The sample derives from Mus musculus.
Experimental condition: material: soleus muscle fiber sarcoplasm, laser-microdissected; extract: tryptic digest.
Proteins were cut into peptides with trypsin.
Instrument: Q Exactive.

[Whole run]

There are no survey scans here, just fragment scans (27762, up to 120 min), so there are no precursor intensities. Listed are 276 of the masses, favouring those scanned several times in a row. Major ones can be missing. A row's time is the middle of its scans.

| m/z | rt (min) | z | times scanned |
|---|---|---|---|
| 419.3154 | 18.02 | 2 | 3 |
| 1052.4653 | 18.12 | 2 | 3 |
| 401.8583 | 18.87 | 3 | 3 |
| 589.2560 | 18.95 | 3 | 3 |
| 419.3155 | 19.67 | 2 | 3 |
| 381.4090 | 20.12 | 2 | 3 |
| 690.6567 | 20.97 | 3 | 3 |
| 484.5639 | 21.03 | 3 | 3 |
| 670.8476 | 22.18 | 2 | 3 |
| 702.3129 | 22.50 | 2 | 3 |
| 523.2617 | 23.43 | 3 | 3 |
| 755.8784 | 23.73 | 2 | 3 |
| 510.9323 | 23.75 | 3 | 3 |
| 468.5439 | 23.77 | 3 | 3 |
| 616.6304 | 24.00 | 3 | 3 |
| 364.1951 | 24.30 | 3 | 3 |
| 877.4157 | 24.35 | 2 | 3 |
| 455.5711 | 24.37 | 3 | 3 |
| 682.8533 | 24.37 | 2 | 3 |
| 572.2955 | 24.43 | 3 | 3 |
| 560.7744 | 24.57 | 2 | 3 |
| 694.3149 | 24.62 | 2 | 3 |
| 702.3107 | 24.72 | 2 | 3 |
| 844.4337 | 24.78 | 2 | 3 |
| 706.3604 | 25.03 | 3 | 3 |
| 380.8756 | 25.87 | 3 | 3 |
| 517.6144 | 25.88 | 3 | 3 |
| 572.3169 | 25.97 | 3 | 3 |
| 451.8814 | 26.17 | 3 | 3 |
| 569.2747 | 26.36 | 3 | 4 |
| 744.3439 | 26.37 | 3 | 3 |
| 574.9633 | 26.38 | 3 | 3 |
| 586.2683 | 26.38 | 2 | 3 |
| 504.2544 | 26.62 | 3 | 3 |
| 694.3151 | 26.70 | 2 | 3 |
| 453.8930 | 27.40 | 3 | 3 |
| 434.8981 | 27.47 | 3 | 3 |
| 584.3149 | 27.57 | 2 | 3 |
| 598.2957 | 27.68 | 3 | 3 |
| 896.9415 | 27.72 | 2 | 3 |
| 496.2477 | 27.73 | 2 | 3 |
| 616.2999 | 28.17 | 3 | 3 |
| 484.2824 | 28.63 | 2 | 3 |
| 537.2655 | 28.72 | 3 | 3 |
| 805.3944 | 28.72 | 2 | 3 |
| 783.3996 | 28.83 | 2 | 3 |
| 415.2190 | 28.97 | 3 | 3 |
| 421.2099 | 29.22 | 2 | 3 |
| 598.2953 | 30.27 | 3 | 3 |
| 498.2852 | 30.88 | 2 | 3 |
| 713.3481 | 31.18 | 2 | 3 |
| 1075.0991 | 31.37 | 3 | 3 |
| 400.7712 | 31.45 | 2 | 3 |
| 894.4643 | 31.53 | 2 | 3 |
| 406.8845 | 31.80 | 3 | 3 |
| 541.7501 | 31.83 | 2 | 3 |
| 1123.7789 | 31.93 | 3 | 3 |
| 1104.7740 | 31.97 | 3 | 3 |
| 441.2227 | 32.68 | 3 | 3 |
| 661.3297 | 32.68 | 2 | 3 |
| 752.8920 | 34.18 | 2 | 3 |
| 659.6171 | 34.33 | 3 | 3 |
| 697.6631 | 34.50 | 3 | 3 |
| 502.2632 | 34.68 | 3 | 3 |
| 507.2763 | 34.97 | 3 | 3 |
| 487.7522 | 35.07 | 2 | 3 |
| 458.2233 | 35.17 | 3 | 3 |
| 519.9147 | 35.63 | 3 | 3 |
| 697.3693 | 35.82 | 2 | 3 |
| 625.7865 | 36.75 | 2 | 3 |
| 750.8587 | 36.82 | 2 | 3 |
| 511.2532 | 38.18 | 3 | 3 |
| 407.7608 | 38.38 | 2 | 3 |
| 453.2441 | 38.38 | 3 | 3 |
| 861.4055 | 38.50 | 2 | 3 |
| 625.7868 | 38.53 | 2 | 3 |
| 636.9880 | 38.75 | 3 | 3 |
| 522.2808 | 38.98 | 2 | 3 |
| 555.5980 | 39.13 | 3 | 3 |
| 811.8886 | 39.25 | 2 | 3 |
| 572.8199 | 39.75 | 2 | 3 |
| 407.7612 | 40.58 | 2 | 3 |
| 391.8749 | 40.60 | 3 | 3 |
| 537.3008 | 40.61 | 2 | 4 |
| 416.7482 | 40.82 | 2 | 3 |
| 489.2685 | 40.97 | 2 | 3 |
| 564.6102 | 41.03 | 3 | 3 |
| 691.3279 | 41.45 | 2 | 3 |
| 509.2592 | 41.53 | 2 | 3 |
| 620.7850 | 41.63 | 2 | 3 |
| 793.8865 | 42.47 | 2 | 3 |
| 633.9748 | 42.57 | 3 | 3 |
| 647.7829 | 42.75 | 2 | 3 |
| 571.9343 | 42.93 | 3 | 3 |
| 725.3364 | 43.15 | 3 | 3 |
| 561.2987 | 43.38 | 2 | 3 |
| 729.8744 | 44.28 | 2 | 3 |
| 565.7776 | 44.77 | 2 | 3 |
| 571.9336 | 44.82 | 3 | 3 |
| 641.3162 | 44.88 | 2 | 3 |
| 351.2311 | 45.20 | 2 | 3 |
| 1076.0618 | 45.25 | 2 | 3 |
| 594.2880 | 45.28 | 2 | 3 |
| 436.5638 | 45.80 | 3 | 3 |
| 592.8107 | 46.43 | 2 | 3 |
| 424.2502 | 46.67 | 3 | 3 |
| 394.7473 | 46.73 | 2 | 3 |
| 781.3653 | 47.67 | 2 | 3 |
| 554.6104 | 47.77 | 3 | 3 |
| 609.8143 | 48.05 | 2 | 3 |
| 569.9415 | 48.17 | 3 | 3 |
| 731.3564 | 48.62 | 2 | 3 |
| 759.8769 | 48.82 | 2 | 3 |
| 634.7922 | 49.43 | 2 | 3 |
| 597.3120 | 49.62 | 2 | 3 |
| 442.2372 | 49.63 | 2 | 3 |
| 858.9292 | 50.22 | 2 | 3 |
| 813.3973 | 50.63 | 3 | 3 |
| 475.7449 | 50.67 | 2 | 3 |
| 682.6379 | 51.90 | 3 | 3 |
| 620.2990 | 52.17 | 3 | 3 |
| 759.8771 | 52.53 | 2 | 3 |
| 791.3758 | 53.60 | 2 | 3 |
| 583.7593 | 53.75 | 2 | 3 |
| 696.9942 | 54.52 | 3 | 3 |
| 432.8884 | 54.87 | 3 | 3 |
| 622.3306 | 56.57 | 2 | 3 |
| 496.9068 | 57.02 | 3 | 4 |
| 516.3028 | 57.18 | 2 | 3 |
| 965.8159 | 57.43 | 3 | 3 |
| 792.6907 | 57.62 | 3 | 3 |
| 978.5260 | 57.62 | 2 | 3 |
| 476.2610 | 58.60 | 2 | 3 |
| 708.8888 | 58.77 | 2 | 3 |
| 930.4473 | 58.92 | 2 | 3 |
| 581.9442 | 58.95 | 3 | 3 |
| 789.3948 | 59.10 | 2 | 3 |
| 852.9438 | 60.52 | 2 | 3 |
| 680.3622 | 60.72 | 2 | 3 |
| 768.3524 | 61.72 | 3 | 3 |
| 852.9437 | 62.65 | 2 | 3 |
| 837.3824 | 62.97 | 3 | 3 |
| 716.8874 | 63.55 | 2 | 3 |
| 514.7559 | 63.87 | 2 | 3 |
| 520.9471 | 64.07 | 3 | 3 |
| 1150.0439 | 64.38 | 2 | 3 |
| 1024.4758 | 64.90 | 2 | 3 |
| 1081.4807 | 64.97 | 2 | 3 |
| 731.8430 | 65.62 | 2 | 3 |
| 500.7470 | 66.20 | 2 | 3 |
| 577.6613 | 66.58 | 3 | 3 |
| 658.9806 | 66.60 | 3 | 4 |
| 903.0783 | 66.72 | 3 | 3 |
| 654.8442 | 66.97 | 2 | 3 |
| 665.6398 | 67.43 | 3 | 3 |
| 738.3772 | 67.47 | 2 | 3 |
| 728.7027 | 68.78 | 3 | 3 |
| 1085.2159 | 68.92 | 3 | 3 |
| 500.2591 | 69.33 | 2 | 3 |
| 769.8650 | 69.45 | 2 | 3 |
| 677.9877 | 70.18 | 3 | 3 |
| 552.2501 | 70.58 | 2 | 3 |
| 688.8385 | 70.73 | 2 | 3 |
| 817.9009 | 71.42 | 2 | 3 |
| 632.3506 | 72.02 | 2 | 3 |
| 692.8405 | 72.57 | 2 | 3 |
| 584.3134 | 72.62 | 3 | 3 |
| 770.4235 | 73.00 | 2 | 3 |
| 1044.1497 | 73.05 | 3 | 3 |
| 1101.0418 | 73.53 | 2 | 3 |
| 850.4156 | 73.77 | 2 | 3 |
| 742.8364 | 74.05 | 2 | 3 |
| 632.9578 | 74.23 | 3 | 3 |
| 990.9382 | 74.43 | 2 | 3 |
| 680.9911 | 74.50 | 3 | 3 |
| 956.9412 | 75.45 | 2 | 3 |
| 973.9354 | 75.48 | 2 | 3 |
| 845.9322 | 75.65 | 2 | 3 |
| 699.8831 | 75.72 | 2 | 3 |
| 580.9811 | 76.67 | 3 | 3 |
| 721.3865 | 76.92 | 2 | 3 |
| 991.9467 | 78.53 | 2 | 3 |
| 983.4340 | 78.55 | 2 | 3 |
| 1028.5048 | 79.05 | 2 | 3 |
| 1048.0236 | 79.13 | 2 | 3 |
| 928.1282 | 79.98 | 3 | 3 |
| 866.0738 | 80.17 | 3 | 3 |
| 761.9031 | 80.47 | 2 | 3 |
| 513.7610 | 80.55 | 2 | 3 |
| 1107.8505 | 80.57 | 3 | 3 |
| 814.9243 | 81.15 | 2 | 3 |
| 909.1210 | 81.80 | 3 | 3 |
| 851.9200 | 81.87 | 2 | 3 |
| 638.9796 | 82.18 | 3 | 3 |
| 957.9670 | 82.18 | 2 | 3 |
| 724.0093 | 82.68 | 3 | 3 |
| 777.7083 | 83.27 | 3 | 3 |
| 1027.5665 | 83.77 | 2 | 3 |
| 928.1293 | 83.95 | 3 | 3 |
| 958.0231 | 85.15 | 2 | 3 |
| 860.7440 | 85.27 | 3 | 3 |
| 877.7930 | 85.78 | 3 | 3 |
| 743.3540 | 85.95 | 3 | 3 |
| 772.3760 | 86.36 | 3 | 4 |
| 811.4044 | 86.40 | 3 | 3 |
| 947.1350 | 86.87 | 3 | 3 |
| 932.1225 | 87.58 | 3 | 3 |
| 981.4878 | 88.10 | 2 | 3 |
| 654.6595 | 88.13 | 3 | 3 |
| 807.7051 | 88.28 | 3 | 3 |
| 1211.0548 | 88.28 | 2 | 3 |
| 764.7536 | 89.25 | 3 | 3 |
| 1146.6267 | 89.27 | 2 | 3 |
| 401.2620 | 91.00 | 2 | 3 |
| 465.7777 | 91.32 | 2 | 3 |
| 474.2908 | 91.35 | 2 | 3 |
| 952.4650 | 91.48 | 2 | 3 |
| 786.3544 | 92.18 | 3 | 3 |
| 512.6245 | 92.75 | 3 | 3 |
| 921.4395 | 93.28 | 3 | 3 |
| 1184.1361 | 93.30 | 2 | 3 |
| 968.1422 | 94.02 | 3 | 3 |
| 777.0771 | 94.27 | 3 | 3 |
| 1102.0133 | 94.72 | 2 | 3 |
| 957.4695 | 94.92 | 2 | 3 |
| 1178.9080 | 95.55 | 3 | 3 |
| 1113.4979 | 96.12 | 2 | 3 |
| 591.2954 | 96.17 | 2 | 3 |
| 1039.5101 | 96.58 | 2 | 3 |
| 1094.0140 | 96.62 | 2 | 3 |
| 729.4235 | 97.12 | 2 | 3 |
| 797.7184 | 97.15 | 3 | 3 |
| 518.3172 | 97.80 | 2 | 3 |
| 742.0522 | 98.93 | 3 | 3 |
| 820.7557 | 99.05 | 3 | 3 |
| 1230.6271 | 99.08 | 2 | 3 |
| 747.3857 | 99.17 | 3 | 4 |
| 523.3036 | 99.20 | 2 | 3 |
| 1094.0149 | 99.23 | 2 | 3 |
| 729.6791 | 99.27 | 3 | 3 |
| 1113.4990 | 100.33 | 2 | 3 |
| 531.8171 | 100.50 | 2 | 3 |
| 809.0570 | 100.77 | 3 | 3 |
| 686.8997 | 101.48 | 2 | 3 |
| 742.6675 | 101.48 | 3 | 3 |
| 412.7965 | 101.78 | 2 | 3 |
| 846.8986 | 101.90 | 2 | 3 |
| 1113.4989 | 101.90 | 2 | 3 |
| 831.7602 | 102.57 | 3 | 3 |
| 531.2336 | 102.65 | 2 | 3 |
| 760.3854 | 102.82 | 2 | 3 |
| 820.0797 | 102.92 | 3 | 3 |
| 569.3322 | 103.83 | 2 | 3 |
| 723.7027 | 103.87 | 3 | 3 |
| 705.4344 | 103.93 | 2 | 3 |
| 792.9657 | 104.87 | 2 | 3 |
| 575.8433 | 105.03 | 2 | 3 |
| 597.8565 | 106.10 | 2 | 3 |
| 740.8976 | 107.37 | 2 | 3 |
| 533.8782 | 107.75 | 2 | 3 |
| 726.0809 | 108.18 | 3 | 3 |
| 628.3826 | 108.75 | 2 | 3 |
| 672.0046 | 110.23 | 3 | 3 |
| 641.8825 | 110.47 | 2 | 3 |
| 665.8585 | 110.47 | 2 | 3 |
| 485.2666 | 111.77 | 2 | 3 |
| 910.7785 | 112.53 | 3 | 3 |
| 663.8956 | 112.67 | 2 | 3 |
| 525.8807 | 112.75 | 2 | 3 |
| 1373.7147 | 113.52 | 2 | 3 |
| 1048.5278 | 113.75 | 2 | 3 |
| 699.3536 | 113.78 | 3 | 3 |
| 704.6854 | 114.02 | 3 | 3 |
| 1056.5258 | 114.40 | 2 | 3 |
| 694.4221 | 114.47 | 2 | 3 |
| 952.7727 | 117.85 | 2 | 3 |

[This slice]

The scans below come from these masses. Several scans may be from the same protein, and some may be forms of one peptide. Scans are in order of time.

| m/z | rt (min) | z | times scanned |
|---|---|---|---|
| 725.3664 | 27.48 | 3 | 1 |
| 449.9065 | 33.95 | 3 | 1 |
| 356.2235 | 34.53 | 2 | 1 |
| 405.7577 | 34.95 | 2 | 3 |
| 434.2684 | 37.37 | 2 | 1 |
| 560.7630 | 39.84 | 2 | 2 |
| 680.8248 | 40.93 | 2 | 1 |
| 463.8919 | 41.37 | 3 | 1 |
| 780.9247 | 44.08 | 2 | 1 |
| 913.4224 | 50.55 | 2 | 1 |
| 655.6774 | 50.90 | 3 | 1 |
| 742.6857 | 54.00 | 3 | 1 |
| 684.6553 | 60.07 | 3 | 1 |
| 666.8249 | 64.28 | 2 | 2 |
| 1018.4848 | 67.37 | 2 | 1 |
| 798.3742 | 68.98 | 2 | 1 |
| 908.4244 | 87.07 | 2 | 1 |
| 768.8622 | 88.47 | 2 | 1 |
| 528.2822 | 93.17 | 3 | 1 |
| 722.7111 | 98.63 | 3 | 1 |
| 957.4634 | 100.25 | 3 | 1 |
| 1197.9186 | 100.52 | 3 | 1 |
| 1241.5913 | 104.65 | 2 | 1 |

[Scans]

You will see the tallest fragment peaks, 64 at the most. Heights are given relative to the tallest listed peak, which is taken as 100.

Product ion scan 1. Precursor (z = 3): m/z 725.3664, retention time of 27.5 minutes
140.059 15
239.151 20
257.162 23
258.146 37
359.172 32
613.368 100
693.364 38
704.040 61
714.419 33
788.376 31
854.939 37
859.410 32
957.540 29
Peptide candidates:
  [Carbamidomethyl]-IRDQM[Oxidation]AATEQDKTPLQQK [long shot]
From: Sarcoplasmic/endoplasmic reticulum calcium ATPase 1 (Atp2a1, Q8R429), if the peptide is right
Matched peaks:
613.368  y(5)
704.040  parent-CH4SO^3
258.146  y(2)-NH3
714.419  y(6)
859.410  b(7)
359.172  b(5)^2
788.376  b(6)
957.540  y(8)
257.162  y(2)-H2O

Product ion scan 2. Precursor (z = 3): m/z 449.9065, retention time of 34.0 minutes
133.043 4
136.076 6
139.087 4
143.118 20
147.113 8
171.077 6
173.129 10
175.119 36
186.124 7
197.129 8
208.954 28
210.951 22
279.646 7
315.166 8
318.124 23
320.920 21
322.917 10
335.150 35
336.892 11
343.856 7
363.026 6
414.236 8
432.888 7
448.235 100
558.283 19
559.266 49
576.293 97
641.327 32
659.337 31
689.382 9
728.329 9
Peptide candidates:
  [Carbamidomethyl]-KEVTGSIQLC[Carbamidomethyl]R [very likely]
From: Sarcoplasmic/endoplasmic reticulum calcium ATPase 1 (Atp2a1, Q8R429)
Matched peaks:
448.235  y(3)
576.293  y(4)
559.266  y(4)-NH3
175.119  y(1)
335.150  y(2)
641.327  b(6)-H2O
659.337  b(6)
318.124  y(2)-NH3
558.283  y(4)-H2O
689.382  y(5)
414.236  b(3)
315.166  b(2)
186.124  b(1)
133.043  C(cam) immonium

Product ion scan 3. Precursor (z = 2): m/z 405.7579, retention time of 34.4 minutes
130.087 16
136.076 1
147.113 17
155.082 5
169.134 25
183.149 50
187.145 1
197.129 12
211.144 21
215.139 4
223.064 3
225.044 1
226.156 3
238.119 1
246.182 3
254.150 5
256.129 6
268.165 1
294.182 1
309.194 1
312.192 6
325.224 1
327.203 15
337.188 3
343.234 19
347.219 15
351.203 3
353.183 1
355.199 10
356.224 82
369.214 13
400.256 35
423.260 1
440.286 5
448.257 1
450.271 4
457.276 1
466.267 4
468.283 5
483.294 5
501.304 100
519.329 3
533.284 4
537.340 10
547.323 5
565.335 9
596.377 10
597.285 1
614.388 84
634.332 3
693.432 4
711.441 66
Peptide candidates:
  VPLTGPVK [near certain]
From: Sarcoplasmic/endoplasmic reticulum calcium ATPase 1 (Atp2a1, Q8R429)
Matched peaks:
501.304  y(5)
614.388  y(6)
356.224  y(7)^2
711.441  y(7)
183.149  internal PL-CO
400.256  y(4)
169.134  a(2)
211.144  internal PL
343.234  y(3)
147.113  y(1)
130.087  y(1)-NH3
347.219  y(7)-H2O^2
369.214  internal PLTG
197.129  b(2)
355.199  internal TGPV
537.340  a(6)
596.377  y(6)-H2O
565.335  b(6)
256.129  internal TGP
312.192  internal PLT
468.283  b(5)
254.150  internal GPV
440.286  a(5)
547.323  b(6)-H2O
155.082  internal GP
483.294  y(5)-H2O
693.432  y(7)-H2O
466.267  internal PLTGP
450.271  b(5)-H2O
215.139  internal LT
246.182  y(2)
294.182  internal PLT-H2O
187.145  internal LT-CO
325.224  y(3)-H2O
238.119  internal TGP-H2O

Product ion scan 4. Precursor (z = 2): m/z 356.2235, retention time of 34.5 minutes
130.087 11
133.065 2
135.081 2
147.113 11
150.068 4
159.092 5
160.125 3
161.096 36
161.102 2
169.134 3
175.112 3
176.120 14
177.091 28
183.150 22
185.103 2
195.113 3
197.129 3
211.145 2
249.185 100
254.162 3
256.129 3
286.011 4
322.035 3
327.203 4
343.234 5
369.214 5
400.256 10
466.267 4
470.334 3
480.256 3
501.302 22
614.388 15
Relative to scan 3, the neutral mass is about 99.07 Da lighter. Recurring here: scan 3's y(1), y(3), y(4), y(5) and y(6). Moved by the same mass: scan 3's b(5) to 369.214 (b(4) here), b(6) to 466.267 (b(5) here).
Peptide candidates:
  PLTGPVK [near certain]
From: Sarcoplasmic/endoplasmic reticulum calcium ATPase 1 (Atp2a1, Q8R429)
Matched peaks:
501.302  y(5)
183.150  a(2)
614.388  y(6)
147.113  y(1)
130.087  y(1)-NH3
400.256  y(4)
369.214  b(4)
343.234  y(3)
466.267  b(5)
256.129  internal TGP
211.145  b(2)

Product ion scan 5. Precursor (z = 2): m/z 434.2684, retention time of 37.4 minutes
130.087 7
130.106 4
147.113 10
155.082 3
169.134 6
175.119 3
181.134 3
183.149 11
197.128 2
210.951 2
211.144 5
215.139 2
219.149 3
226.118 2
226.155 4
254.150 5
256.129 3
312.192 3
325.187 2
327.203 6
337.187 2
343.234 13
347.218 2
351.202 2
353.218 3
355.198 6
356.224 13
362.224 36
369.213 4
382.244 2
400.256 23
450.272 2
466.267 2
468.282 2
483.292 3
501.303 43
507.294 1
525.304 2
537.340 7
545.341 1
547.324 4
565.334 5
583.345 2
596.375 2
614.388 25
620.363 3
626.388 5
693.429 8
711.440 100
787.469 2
Against scan 3, this peptide measures about 57.02 Da heavier. Recurring here: that scan's y(1), y(3), y(4), y(5), y(6), y(7) and y(7)^2. Shifted by that mass: scan 3's b(2) to 254.150, b(5) to 525.304.
Peptide candidates:
  [Carbamidomethyl]-VPLTGPVK [very likely]
From: Sarcoplasmic/endoplasmic reticulum calcium ATPase 1 (Atp2a1, Q8R429)
Matched peaks:
711.440  y(7)
501.303  y(5)
614.388  y(6)
400.256  y(4)
343.234  y(3)
356.224  y(7)^2
183.149  internal PL-CO
147.113  y(1)
693.429  y(7)-H2O
130.087  y(1)-NH3
169.134  internal PV-CO
355.198  internal TGPV
565.334  internal PLTGPV
211.144  internal PL
254.150  b(2)
369.213  internal PLTG
226.155  a(2)
256.129  internal TGP
155.082  internal GP
312.192  internal PLT
483.292  y(5)-H2O
596.375  y(6)-H2O
525.304  b(5)
197.128  internal PV
215.139  internal LT
466.267  internal PLTGP
347.218  y(7)-H2O^2
450.272  b(4)-H2O
468.282  b(4)
382.244  y(4)-H2O
507.294  b(5)-H2O

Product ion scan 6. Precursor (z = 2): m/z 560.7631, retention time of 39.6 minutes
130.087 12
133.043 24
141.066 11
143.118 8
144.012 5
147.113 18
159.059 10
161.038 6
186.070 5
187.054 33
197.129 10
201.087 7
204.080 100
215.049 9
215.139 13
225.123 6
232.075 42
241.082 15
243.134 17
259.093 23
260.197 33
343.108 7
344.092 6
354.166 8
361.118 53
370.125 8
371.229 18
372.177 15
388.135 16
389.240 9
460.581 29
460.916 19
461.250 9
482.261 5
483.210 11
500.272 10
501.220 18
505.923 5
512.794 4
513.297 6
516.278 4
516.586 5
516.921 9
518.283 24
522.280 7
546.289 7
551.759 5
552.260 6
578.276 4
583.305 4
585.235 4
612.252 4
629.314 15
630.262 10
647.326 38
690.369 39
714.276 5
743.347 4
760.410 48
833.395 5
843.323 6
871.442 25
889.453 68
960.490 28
Peptide candidates:
  C[Carbamidomethyl]AELEEELK [near certain]
From: Tropomyosin alpha-1 chain (Tpm1, P58771)
Matched peaks:
204.080  a(2)
889.453  y(7)
361.118  b(3)
760.410  y(6)
232.075  b(2)
647.326  y(5)
260.197  y(2)
960.490  y(8)
871.442  y(7)-H2O
518.283  y(4)
133.043  a(1)
259.093  internal EE
371.229  y(3)-H2O
147.113  y(1)
501.220  internal ELEE
243.134  internal EL
388.135  internal EEE
372.177  internal ELE
241.082  internal EE-H2O
629.314  y(5)-H2O
215.139  internal EL-CO
130.087  y(1)-NH3
500.272  y(4)-H2O
389.240  y(3)
354.166  internal ELE-H2O
370.125  internal EEE-H2O
343.108  b(3)-H2O
201.087  internal AE
225.123  internal EL-H2O
843.323  b(7)-H2O
552.260  parent-H2O^2 iso1
714.276  b(6)-H2O
551.759  parent-H2O^2
585.235  b(5)-H2O

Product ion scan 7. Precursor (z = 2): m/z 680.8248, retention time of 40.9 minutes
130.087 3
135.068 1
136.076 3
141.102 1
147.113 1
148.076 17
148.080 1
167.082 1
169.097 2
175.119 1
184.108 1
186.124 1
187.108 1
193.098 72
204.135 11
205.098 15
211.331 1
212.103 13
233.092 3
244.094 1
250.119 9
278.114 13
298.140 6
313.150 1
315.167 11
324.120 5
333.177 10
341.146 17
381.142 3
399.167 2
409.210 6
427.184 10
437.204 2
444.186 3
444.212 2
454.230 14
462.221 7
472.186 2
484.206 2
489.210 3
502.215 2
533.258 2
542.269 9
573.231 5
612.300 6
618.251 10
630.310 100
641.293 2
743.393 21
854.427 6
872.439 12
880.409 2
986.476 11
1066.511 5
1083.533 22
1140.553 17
Peptide candidates:
  [Carbamidomethyl]-YGPNELPAEEGK [very likely]
From: Sarcoplasmic/endoplasmic reticulum calcium ATPase 1 (Atp2a1, Q8R429)
Matched peaks:
630.310  y(6)
193.098  a(1)
1083.533  y(10)
743.393  y(7)
1140.553  y(11)
341.146  internal PNE
454.230  internal PNEL
212.103  internal PN
278.114  b(2)
872.439  y(8)
986.476  y(9)
315.167  y(3)-H2O
204.135  y(2)
427.184  internal PAEE
333.177  y(3)
618.251  b(5)
542.269  y(10)^2
250.119  a(2)
462.221  y(4)
298.140  internal PAE
854.427  y(8)-H2O
612.300  y(6)-H2O
1066.511  y(10)-NH3
136.076  Y immonium
130.087  y(1)-NH3
489.210  b(4)
533.258  y(5)
484.206  internal PAEEG
169.097  internal PA
444.212  y(4)-H2O
472.186  b(4)-NH3
244.094  internal NE
184.108  internal PN-CO
187.108  y(2)-NH3
186.124  y(2)-H2O
141.102  internal PA-CO
147.113  y(1)

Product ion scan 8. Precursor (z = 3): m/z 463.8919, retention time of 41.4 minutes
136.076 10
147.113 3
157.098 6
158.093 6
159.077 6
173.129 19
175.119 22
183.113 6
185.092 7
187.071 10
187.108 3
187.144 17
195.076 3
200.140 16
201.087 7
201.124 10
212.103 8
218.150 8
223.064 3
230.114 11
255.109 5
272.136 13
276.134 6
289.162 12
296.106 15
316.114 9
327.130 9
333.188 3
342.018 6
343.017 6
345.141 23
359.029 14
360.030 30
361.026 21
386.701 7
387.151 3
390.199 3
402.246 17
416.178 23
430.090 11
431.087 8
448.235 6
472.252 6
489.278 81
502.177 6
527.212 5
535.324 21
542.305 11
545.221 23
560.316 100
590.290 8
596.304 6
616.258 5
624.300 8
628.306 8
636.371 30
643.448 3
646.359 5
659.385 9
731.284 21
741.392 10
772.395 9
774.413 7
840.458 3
Peptide candidates:
  [Carbamidomethyl]-ATDAEADVASLNR [likely]
From: Tropomyosin alpha-1 chain (Tpm1, P58771) (or a close relative), if the peptide is right
Matched peaks:
560.316  y(5)
489.278  y(4)
345.141  b(3)
545.221  b(5)
416.178  b(4)
175.119  y(1)
731.284  b(7)
173.129  internal SL-CO
402.246  y(3)
272.136  y(2)-NH3
289.162  y(2)
542.305  y(5)-H2O
230.114  b(2)
187.071  internal DA
201.124  internal SL
327.130  b(3)-H2O
659.385  y(6)
316.114  internal DAE
212.103  b(2)-H2O
774.413  y(7)
201.087  internal AE
472.252  y(4)-NH3
183.113  internal SL-H2O
158.093  y(1)-NH3
159.077  internal AS
616.258  b(6)
527.212  b(5)-H2O
387.151  internal DAEA

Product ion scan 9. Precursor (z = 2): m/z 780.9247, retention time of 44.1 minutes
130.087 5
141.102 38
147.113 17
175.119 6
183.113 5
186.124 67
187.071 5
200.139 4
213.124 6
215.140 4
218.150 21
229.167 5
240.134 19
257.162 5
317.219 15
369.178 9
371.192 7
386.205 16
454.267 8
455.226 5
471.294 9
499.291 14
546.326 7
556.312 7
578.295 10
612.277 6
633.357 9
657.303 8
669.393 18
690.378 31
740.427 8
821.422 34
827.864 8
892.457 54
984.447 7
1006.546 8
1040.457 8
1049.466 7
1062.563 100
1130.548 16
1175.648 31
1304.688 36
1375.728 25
Peptide candidates:
  [Carbamidomethyl]-KAEIGIAMGSGTAVAK [very likely]
From: Sarcoplasmic/endoplasmic reticulum calcium ATPase 1 (Atp2a1, Q8R429) (or a close relative)
Matched peaks:
1062.563  y(12)
186.124  b(1)
892.457  y(10)
1304.688  y(14)
821.422  y(9)
690.378  y(8)
1175.648  y(13)
1375.728  y(15)
218.150  y(2)
240.134  b(2)-NH3
669.393  b(6)
147.113  y(1)
386.205  b(3)
317.219  y(3)
499.291  b(4)
578.295  b(12)-H2O^2
471.294  y(5)-H2O
369.178  b(3)-NH3
633.357  y(7)
740.427  b(7)
371.192  internal AEIG
546.326  y(6)
556.312  b(5)
257.162  b(2)
130.087  y(1)-NH3
229.167  a(2)
200.139  y(2)-H2O

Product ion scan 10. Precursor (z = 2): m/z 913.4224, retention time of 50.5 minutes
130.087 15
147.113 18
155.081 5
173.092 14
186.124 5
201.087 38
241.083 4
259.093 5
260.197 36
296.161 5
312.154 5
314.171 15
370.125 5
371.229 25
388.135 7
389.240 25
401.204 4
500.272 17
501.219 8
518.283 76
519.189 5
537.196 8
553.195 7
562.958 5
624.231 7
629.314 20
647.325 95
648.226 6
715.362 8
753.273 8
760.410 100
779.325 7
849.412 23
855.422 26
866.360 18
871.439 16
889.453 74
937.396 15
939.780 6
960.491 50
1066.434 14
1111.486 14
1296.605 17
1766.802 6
Compared with scan 6, this peptide measures about 705.32 Da heavier. Recurring here: that scan's y(1), y(2), y(3), y(4), y(5), y(6), y(7) and y(8). Shifted by that mass: that scan's b(2) to 937.396 (b(9) here), b(3) to 1066.434 (b(10) here).
Peptide candidates:
  AELSEGKC[Trioxidation]AELEEELK [very likely]
From: Tropomyosin alpha-1 chain (Tpm1, P58771)
Matched peaks:
760.410  y(6)
647.325  y(5)
518.283  y(4)
889.453  y(7)
960.491  y(8)
201.087  b(2)
260.197  y(2)
371.229  y(3)-H2O
389.240  y(3)
629.314  y(5)-H2O
147.113  y(1)
866.360  b(8)
500.272  y(4)-H2O
1296.605  y(11)
871.439  y(7)-H2O
130.087  y(1)-NH3
937.396  b(9)
314.171  b(3)
173.092  a(2)
1111.486  y(9)
1066.434  b(10)
501.219  internal ELEE
715.362  b(7)
388.135  internal EEE
186.124  internal GK
370.125  internal EEE-H2O
259.093  internal EE
296.161  b(3)-H2O
401.204  b(4)
241.083  internal EE-H2O

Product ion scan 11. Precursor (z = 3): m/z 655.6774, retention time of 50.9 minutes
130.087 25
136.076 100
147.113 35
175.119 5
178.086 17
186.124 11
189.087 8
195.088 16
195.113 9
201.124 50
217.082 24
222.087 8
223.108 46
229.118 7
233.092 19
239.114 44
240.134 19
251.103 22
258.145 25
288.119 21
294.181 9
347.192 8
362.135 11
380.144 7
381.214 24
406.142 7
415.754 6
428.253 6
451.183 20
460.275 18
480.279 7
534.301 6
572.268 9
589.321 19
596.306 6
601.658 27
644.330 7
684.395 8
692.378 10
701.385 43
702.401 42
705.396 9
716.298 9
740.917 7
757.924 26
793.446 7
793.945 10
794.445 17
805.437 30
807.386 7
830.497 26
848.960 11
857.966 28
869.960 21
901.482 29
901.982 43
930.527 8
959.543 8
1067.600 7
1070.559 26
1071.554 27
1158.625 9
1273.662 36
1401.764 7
Peptide candidates:
  YSEALKDAQEKLELAEK [near certain]
From: Tropomyosin alpha-1 chain (Tpm1, P58771) (or a close relative)
Matched peaks:
136.076  Y immonium
223.108  a(2)
901.982  y(16)^2 iso1
701.385  y(12)^2
702.401  y(6)
1273.662  y(11)
147.113  y(1)
901.482  y(16)^2
857.966  y(15)^2
1071.554  y(9)-NH3 iso1
757.924  y(13)^2
830.497  y(7)
1070.559  y(9)-NH3
258.145  y(2)-H2O
130.087  y(1)-NH3
217.082  internal SE
251.103  b(2)
288.119  internal SEA
451.183  b(4)
589.321  y(5)
233.092  b(2)-H2O
460.275  y(4)
794.445  y(14)^2 iso2
848.960  y(15)-H2O^2
362.135  b(3)-H2O
692.378  y(12)-H2O^2
793.945  y(14)^2 iso1
1158.625  y(10)
189.087  internal SE-CO
959.543  y(8)
684.395  y(6)-H2O
347.192  y(3)
380.144  b(3)
480.279  y(8)^2
1401.764  y(12)
793.446  y(14)^2
807.386  b(7)
428.253  internal ALKD
415.754  y(7)^2

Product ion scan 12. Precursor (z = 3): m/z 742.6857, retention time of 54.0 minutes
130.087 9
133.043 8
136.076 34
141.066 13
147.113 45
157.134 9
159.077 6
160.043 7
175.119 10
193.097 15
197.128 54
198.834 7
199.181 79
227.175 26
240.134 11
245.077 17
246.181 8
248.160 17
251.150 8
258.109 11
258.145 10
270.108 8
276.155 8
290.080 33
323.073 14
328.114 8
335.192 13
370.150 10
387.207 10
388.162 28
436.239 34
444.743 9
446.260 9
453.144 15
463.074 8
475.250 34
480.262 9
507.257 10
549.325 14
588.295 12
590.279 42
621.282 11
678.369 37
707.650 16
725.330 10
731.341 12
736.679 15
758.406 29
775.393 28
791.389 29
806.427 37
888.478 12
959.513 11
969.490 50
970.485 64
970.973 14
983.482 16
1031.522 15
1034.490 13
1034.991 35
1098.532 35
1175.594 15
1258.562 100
Peptide candidates:
  GTEDELDKYSEALK[Carbamidomethyl]DAQEK [very likely]
From: Tropomyosin alpha-1 chain (Tpm1, P58771) (or a close relative)
Matched peaks:
147.113  y(1)
590.279  y(5)
475.250  y(4)
136.076  Y immonium
791.389  y(13)^2
775.393  y(6)
736.679  parent-H2O^3
1175.594  y(10)
141.066  b(2)-H2O
1034.490  y(17)^2
888.478  y(7)
588.295  y(10)^2
959.513  y(8)
258.145  y(2)-H2O
444.743  y(7)^2
130.087  y(1)-NH3
480.262  y(8)^2
270.108  b(3)-H2O
276.155  y(2)
159.077  b(2)

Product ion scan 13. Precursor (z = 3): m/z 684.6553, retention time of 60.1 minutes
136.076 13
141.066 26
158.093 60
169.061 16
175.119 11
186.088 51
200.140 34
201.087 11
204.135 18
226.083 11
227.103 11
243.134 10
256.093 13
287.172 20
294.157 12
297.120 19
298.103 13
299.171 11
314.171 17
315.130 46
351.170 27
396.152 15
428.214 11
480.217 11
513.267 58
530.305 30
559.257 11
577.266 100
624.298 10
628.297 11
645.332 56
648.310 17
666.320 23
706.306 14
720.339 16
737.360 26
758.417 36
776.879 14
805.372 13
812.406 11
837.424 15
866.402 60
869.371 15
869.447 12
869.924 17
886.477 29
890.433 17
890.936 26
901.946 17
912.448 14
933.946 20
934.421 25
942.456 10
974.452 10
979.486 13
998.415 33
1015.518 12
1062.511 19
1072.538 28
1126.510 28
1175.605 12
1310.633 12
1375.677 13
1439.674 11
Peptide candidates:
  NAENAIEALKEYEPEM[Oxidation]GK [near certain]
From: Sarcoplasmic/endoplasmic reticulum calcium ATPase 1 (Atp2a1, Q8R429) (or a close relative)
Matched peaks:
577.266  y(5)
158.093  a(2)
513.267  y(5)-CH4SO
186.088  b(2)
315.130  b(3)
998.415  y(8)
1126.510  y(9)
351.170  y(3)
934.421  y(8)-CH4SO
287.172  y(3)-CH4SO
933.946  y(16)^2
1062.511  y(9)-CH4SO
297.120  b(3)-H2O
204.135  y(2)
314.171  internal AIE
901.946  y(16)-CH4SO^2
169.061  b(2)-NH3
720.339  y(12)^2
869.371  y(7)
706.306  y(6)
776.879  y(13)^2
1375.677  y(12)-CH4SO
805.372  y(7)-CH4SO
298.103  b(3)-NH3
136.076  Y immonium
1310.633  y(11)
480.217  y(4)
559.257  y(5)-H2O
812.406  y(14)^2
428.214  internal ENAI
299.171  internal NAI
1439.674  y(12)

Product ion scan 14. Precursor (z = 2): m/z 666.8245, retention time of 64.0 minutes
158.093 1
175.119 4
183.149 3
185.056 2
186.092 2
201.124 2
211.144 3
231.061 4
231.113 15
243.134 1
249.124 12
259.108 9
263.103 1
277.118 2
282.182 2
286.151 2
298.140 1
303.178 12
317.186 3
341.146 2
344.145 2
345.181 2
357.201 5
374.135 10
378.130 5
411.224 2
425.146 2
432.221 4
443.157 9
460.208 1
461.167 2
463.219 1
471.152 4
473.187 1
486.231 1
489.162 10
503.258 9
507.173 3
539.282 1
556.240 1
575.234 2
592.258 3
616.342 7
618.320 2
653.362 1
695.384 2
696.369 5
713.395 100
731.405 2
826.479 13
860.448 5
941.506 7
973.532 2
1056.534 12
Peptide candidates:
  EFDDLPLAEQR [near certain]
From: Sarcoplasmic/endoplasmic reticulum calcium ATPase 1 (Atp2a1, Q8R429)
Matched peaks:
713.395  y(6)
826.479  y(7)
249.124  a(2)
1056.534  y(9)
303.178  y(2)
374.135  b(3)-H2O
489.162  b(4)-H2O
503.258  y(4)
259.108  b(2)-H2O
941.506  y(8)
616.342  y(5)
378.130  internal FDD
357.201  y(6)^2
696.369  y(6)-NH3
175.119  y(1)
432.221  y(3)
231.061  internal DD
183.149  internal LP-CO
507.173  b(4)
211.144  internal LP
411.224  internal PLAE
695.384  y(6)-H2O
286.151  y(2)-NH3
282.182  internal PLA
344.145  internal DDL
277.118  b(2)
263.103  internal FD
486.231  y(4)-NH3
539.282  internal PLAEQ
158.093  y(1)-NH3

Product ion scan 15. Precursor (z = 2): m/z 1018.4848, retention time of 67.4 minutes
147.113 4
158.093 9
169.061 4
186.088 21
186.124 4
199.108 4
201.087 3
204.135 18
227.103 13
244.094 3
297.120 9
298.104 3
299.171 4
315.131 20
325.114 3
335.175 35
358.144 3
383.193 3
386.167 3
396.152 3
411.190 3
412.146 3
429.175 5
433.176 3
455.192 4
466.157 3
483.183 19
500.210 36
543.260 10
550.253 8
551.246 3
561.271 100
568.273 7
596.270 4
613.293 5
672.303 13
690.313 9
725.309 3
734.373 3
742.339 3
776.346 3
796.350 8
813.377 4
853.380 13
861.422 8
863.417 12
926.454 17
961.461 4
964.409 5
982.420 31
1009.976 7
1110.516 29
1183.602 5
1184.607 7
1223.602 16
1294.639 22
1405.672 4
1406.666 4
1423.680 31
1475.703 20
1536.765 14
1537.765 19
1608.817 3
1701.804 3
Against scan 13, the neutral mass is about 15.99 Da lighter. Shared peaks include scan 13's b(2), b(3) and y(2). Shifted by that mass: that scan's y(3) to 335.175, y(5) to 561.271, y(6) to 690.313, y(7) to 853.380, y(8) to 982.420.
Peptide candidates:
  NAENAIEALKEYEPEMGK [near certain]
From: Sarcoplasmic/endoplasmic reticulum calcium ATPase 1 (Atp2a1, Q8R429) (or a close relative)
Matched peaks:
561.271  y(5)
500.210  b(5)
335.175  y(3)
982.420  y(8)
1423.680  y(12)
1110.516  y(9)
1294.639  y(11)
186.088  b(2)
315.131  b(3)
1475.703  b(13)
483.183  b(5)-NH3
1537.765  y(13) iso1
204.135  y(2)
926.454  b(9)
1223.602  y(10)
1536.765  y(13)
227.103  internal EP
672.303  y(6)-H2O
853.380  y(7)
543.260  y(5)-H2O
690.313  y(6)
297.120  b(3)-H2O
158.093  a(2)
550.253  internal KEYE
796.350  b(8)-NH3
861.422  y(15)^2
1009.976  parent-NH3^2
429.175  b(4)
964.409  y(8)-H2O
1183.602  b(11)
613.293  b(6)
813.377  b(8)
147.113  y(1)
1406.666  y(12)-NH3
1405.672  y(12)-H2O
596.270  b(6)-NH3
169.061  b(2)-NH3
299.171  internal NAI
199.108  internal EP-CO
186.124  y(2)-H2O
961.461  y(17)^2
1701.804  b(15)
298.104  b(3)-NH3
725.309  b(7)-NH3
742.339  b(7)
412.146  b(4)-NH3
358.144  internal PEM
201.087  internal AE
386.167  internal AENA
244.094  internal EN

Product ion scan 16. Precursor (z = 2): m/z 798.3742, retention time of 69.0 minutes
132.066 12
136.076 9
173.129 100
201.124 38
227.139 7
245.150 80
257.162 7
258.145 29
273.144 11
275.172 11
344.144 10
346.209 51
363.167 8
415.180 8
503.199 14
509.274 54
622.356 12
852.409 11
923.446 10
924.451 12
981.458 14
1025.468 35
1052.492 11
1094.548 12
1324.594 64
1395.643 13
Peptide candidates:
  SIDDLEDE[Carbamidomethyl]LYAQK [toss-up]
  SIDDLED[Carbamidomethyl]ELYAQK [long shot]
These differ only in where the modification sits.
From: Tropomyosin alpha-1 chain (Tpm1, P58771), if the peptide is right
Matched peaks (top candidate):
173.129  a(2)
509.274  y(4)
346.209  y(3)
201.124  b(2)
258.145  y(2)-NH3
622.356  y(5)
1052.492  y(8)
275.172  y(2)
344.144  internal IDD
923.446  y(7)
136.076  Y immonium
363.167  internal YAQ
415.180  internal DE[Carbamidomethyl]L
257.162  y(2)-H2O

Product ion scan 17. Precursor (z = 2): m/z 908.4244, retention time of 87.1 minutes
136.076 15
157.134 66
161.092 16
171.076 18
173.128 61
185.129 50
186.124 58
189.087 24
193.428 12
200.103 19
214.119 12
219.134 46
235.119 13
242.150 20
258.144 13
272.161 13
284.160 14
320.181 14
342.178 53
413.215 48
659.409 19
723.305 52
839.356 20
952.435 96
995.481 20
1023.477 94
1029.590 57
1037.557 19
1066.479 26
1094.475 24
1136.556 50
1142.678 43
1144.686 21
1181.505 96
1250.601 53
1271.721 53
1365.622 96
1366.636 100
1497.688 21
Peptide candidates:
  AISEELDH[Carbamidomethyl]ALNDMTSI [toss-up]
  AISE[Carbamidomethyl]ELDHALNDMTSI [long shot]
  AISEE[Carbamidomethyl]LDHALNDMTSI [long shot]
  AISEELD[Carbamidomethyl]HALNDMTSI [long shot]
These differ only in where the modification sits.
From: Tropomyosin alpha-1 chain (Tpm1, P58771), if the peptide is right
Matched peaks (top candidate):
1366.636  b(12) iso1
1365.622  b(12)
952.435  b(8)
1023.477  b(9)
157.134  a(2)
1250.601  b(11)
185.129  b(2)
1136.556  b(10)
219.134  y(2)
995.481  a(9)
320.181  y(3)
272.161  b(3)

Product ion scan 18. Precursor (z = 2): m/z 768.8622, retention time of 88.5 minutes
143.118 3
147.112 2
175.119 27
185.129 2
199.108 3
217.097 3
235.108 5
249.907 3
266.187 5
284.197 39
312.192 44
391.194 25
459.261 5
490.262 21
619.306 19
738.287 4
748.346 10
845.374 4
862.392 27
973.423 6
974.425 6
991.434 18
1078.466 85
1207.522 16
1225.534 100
Peptide candidates:
  [Formyl]-IGIFSENEEVTDR [very likely]
From: Sarcoplasmic/endoplasmic reticulum calcium ATPase 1 (Atp2a1, Q8R429)
Matched peaks:
1225.534  y(10)
1078.466  y(9)
312.192  b(3)
284.197  a(3)
175.119  y(1)
862.392  y(7)
391.194  y(3)
490.262  y(4)
619.306  y(5)
991.434  y(8)
1207.522  y(10)-H2O
748.346  y(6)
974.425  y(8)-H2O iso1
973.423  y(8)-H2O
459.261  b(4)
235.108  internal FS
199.108  b(2)
217.097  internal FS-H2O

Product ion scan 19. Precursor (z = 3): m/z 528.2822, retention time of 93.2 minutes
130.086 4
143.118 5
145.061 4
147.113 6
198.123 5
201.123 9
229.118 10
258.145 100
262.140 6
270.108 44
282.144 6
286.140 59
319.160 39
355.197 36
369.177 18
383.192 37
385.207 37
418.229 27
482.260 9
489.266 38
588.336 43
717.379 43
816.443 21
Peptide candidates:
  [Carbamidomethyl]-DIVPGDIVEVAVGDK [likely]
From: Sarcoplasmic/endoplasmic reticulum calcium ATPase 1 (Atp2a1, Q8R429) (or a close relative), if the peptide is right
Matched peaks:
258.145  a(2)
286.140  b(2)
270.108  internal PGD
588.336  y(6)
717.379  y(7)
319.160  y(3)
489.266  y(5)
385.207  b(3)
383.192  internal PGDI
418.229  y(4)
816.443  y(8)
369.177  internal VPGD
229.118  internal DI
201.123  internal DI-CO
482.260  b(4)
147.113  y(1)
262.140  y(2)
145.061  a(1)
130.086  y(1)-NH3

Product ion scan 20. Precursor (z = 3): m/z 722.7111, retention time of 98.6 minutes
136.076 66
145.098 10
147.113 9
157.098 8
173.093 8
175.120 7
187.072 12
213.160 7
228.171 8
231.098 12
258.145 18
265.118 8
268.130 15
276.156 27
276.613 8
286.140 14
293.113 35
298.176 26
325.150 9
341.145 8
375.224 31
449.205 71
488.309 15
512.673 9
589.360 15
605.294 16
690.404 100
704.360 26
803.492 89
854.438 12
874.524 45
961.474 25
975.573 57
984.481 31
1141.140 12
Peptide candidates:
  GVYEK[Formyl]VGEATETALTTLVEK [very likely]
From: Sarcoplasmic/endoplasmic reticulum calcium ATPase 1 (Atp2a1, Q8R429)
Matched peaks:
690.404  y(6)
803.492  y(7)
449.205  b(4)
136.076  Y immonium
975.573  y(9)
874.524  y(8)
293.113  internal YE
375.224  y(3)
276.156  y(2)
704.360  b(6)
258.145  y(2)-H2O
605.294  b(5)
589.360  y(5)
268.130  internal EK[Formyl]-H2O
488.309  y(4)
286.140  internal EK[Formyl]
231.098  internal TE
187.072  internal GE
145.098  internal AT-CO
147.113  y(1)
157.098  b(2)
265.118  internal YE-CO
173.093  internal AT
213.160  internal LV

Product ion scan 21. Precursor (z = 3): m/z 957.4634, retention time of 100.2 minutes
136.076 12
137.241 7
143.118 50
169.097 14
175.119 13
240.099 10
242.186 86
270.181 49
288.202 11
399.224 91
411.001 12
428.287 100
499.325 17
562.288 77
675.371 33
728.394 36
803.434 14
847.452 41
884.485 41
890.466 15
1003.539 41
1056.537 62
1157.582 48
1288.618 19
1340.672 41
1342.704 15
Peptide candidates:
  [Carbamidomethyl]-IVEYLQSYDEITAMTGDGVNDAPALK [likely]
From: Sarcoplasmic/endoplasmic reticulum calcium ATPase 1 (Atp2a1, Q8R429), if the peptide is right
Matched peaks:
428.287  y(4)
399.224  b(3)
242.186  a(2)
562.288  b(4)
1056.537  y(11)
143.118  a(1)
270.181  b(2)
1157.582  y(12)
884.485  y(9)
728.394  y(7)
675.371  b(5)
1288.618  y(13)
499.325  y(5)
890.466  b(7)
169.097  internal AP
803.434  b(6)
136.076  Y immonium

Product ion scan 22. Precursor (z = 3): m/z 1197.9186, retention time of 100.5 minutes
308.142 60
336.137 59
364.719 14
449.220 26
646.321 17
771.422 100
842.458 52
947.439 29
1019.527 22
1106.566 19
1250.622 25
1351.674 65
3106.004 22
Peptide candidates:
  [Carbamidomethyl]-MFIIDKVDGDVC[Carbamidomethyl]SLNEFSITGSTYAPEGEVLK [long shot]
From: Sarcoplasmic/endoplasmic reticulum calcium ATPase 1 (Atp2a1, Q8R429), if the peptide is right
Matched peaks:
771.422  y(7)
1351.674  y(13)
308.142  a(2)
336.137  b(2)
842.458  y(8)
947.439  b(16)^2
449.220  b(3)
1250.622  y(12)
1019.527  b(8)
1106.566  y(10)

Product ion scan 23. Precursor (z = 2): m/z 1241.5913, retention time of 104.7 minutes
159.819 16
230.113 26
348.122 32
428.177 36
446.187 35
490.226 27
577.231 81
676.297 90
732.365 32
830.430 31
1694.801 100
Peptide candidates:
  [Carbamidomethyl]-TASEMVLADDNFSTIVAAVEEGR [toss-up]
From: Sarcoplasmic/endoplasmic reticulum calcium ATPase 1 (Atp2a1, Q8R429) (or a close relative), if the peptide is right
Matched peaks:
676.297  b(6)
577.231  b(5)
428.177  b(4)-H2O
446.187  b(4)
348.122  internal SEM
830.430  y(8)
490.226  y(4)
230.113  b(2)

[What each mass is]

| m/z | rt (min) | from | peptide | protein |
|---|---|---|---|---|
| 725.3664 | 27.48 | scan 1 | [Carbamidomethyl]-IRDQM[Oxidation]AATEQDKTPLQQK (only a guess) | Atp2a1, if the peptide is right |
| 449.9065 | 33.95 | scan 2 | [Carbamidomethyl]-KEVTGSIQLC[Carbamidomethyl]R | Atp2a1 |
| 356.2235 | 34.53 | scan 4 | PLTGPVK | Atp2a1 |
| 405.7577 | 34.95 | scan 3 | VPLTGPVK | Atp2a1 |
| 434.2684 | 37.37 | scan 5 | [Carbamidomethyl]-VPLTGPVK | Atp2a1 |
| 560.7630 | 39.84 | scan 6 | C[Carbamidomethyl]AELEEELK | Tpm1 |
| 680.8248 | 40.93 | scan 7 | [Carbamidomethyl]-YGPNELPAEEGK | Atp2a1 |
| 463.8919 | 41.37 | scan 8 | [Carbamidomethyl]-ATDAEADVASLNR (uncertain) | Tpm1 (or a close relative), if the peptide is right |
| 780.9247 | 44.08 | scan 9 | [Carbamidomethyl]-KAEIGIAMGSGTAVAK | Atp2a1 (or a close relative) |
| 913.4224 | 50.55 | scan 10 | AELSEGKC[Trioxidation]AELEEELK | Tpm1 |
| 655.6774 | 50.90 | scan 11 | YSEALKDAQEKLELAEK | Tpm1 (or a close relative) |
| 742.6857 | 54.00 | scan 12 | GTEDELDKYSEALK[Carbamidomethyl]DAQEK | Tpm1 (or a close relative) |
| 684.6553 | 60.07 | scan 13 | NAENAIEALKEYEPEM[Oxidation]GK | Atp2a1 (or a close relative) |
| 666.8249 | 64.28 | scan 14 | EFDDLPLAEQR | Atp2a1 |
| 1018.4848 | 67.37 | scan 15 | NAENAIEALKEYEPEMGK | Atp2a1 (or a close relative) |
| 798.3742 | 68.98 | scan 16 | SIDDLEDE[Carbamidomethyl]LYAQK (only a guess) | Tpm1, if the peptide is right |
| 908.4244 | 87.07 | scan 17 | AISEELDH[Carbamidomethyl]ALNDMTSI (uncertain) | Tpm1, if the peptide is right |
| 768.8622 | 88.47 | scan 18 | [Formyl]-IGIFSENEEVTDR | Atp2a1 |
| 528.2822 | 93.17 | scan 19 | [Carbamidomethyl]-DIVPGDIVEVAVGDK (uncertain) | Atp2a1 (or a close relative), if the peptide is right |
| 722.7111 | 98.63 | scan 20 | GVYEK[Formyl]VGEATETALTTLVEK | Atp2a1 |
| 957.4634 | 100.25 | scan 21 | [Carbamidomethyl]-IVEYLQSYDEITAMTGDGVNDAPALK (uncertain) | Atp2a1, if the peptide is right |
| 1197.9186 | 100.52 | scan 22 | [Carbamidomethyl]-MFIIDKVDGDVC[Carbamidomethyl]SLNEFSITGSTYAPEGEVLK (only a guess) | Atp2a1, if the peptide is right |
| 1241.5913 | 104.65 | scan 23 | [Carbamidomethyl]-TASEMVLADDNFSTIVAAVEEGR (only a guess) | Atp2a1 (or a close relative), if the peptide is right |

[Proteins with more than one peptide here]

- Scans 2, 3, 4, 5, 7, 9, 13, 14, 15, 18 and 20: 9 peptides of Sarcoplasmic/endoplasmic reticulum calcium ATPase 1 (Atp2a1, Q8R429). These scans cover residues 36-47, 111-128, 432-451, 535-542, 605-615, 639-651, 657-667 and 713-728 of its 994 residues. 2 of the peptides could also come from a close relative. Scans 1, 19, 21, 22 and 23 may belong here too.
- Scans 6, 10, 11 and 12: 4 peptides of Tropomyosin alpha-1 chain (Tpm1, P58771). These scans cover residues 52-76 and 183-198 of its 284 residues. 2 of the peptides could also come from a close relative. Scans 8, 16 and 17 may belong here too.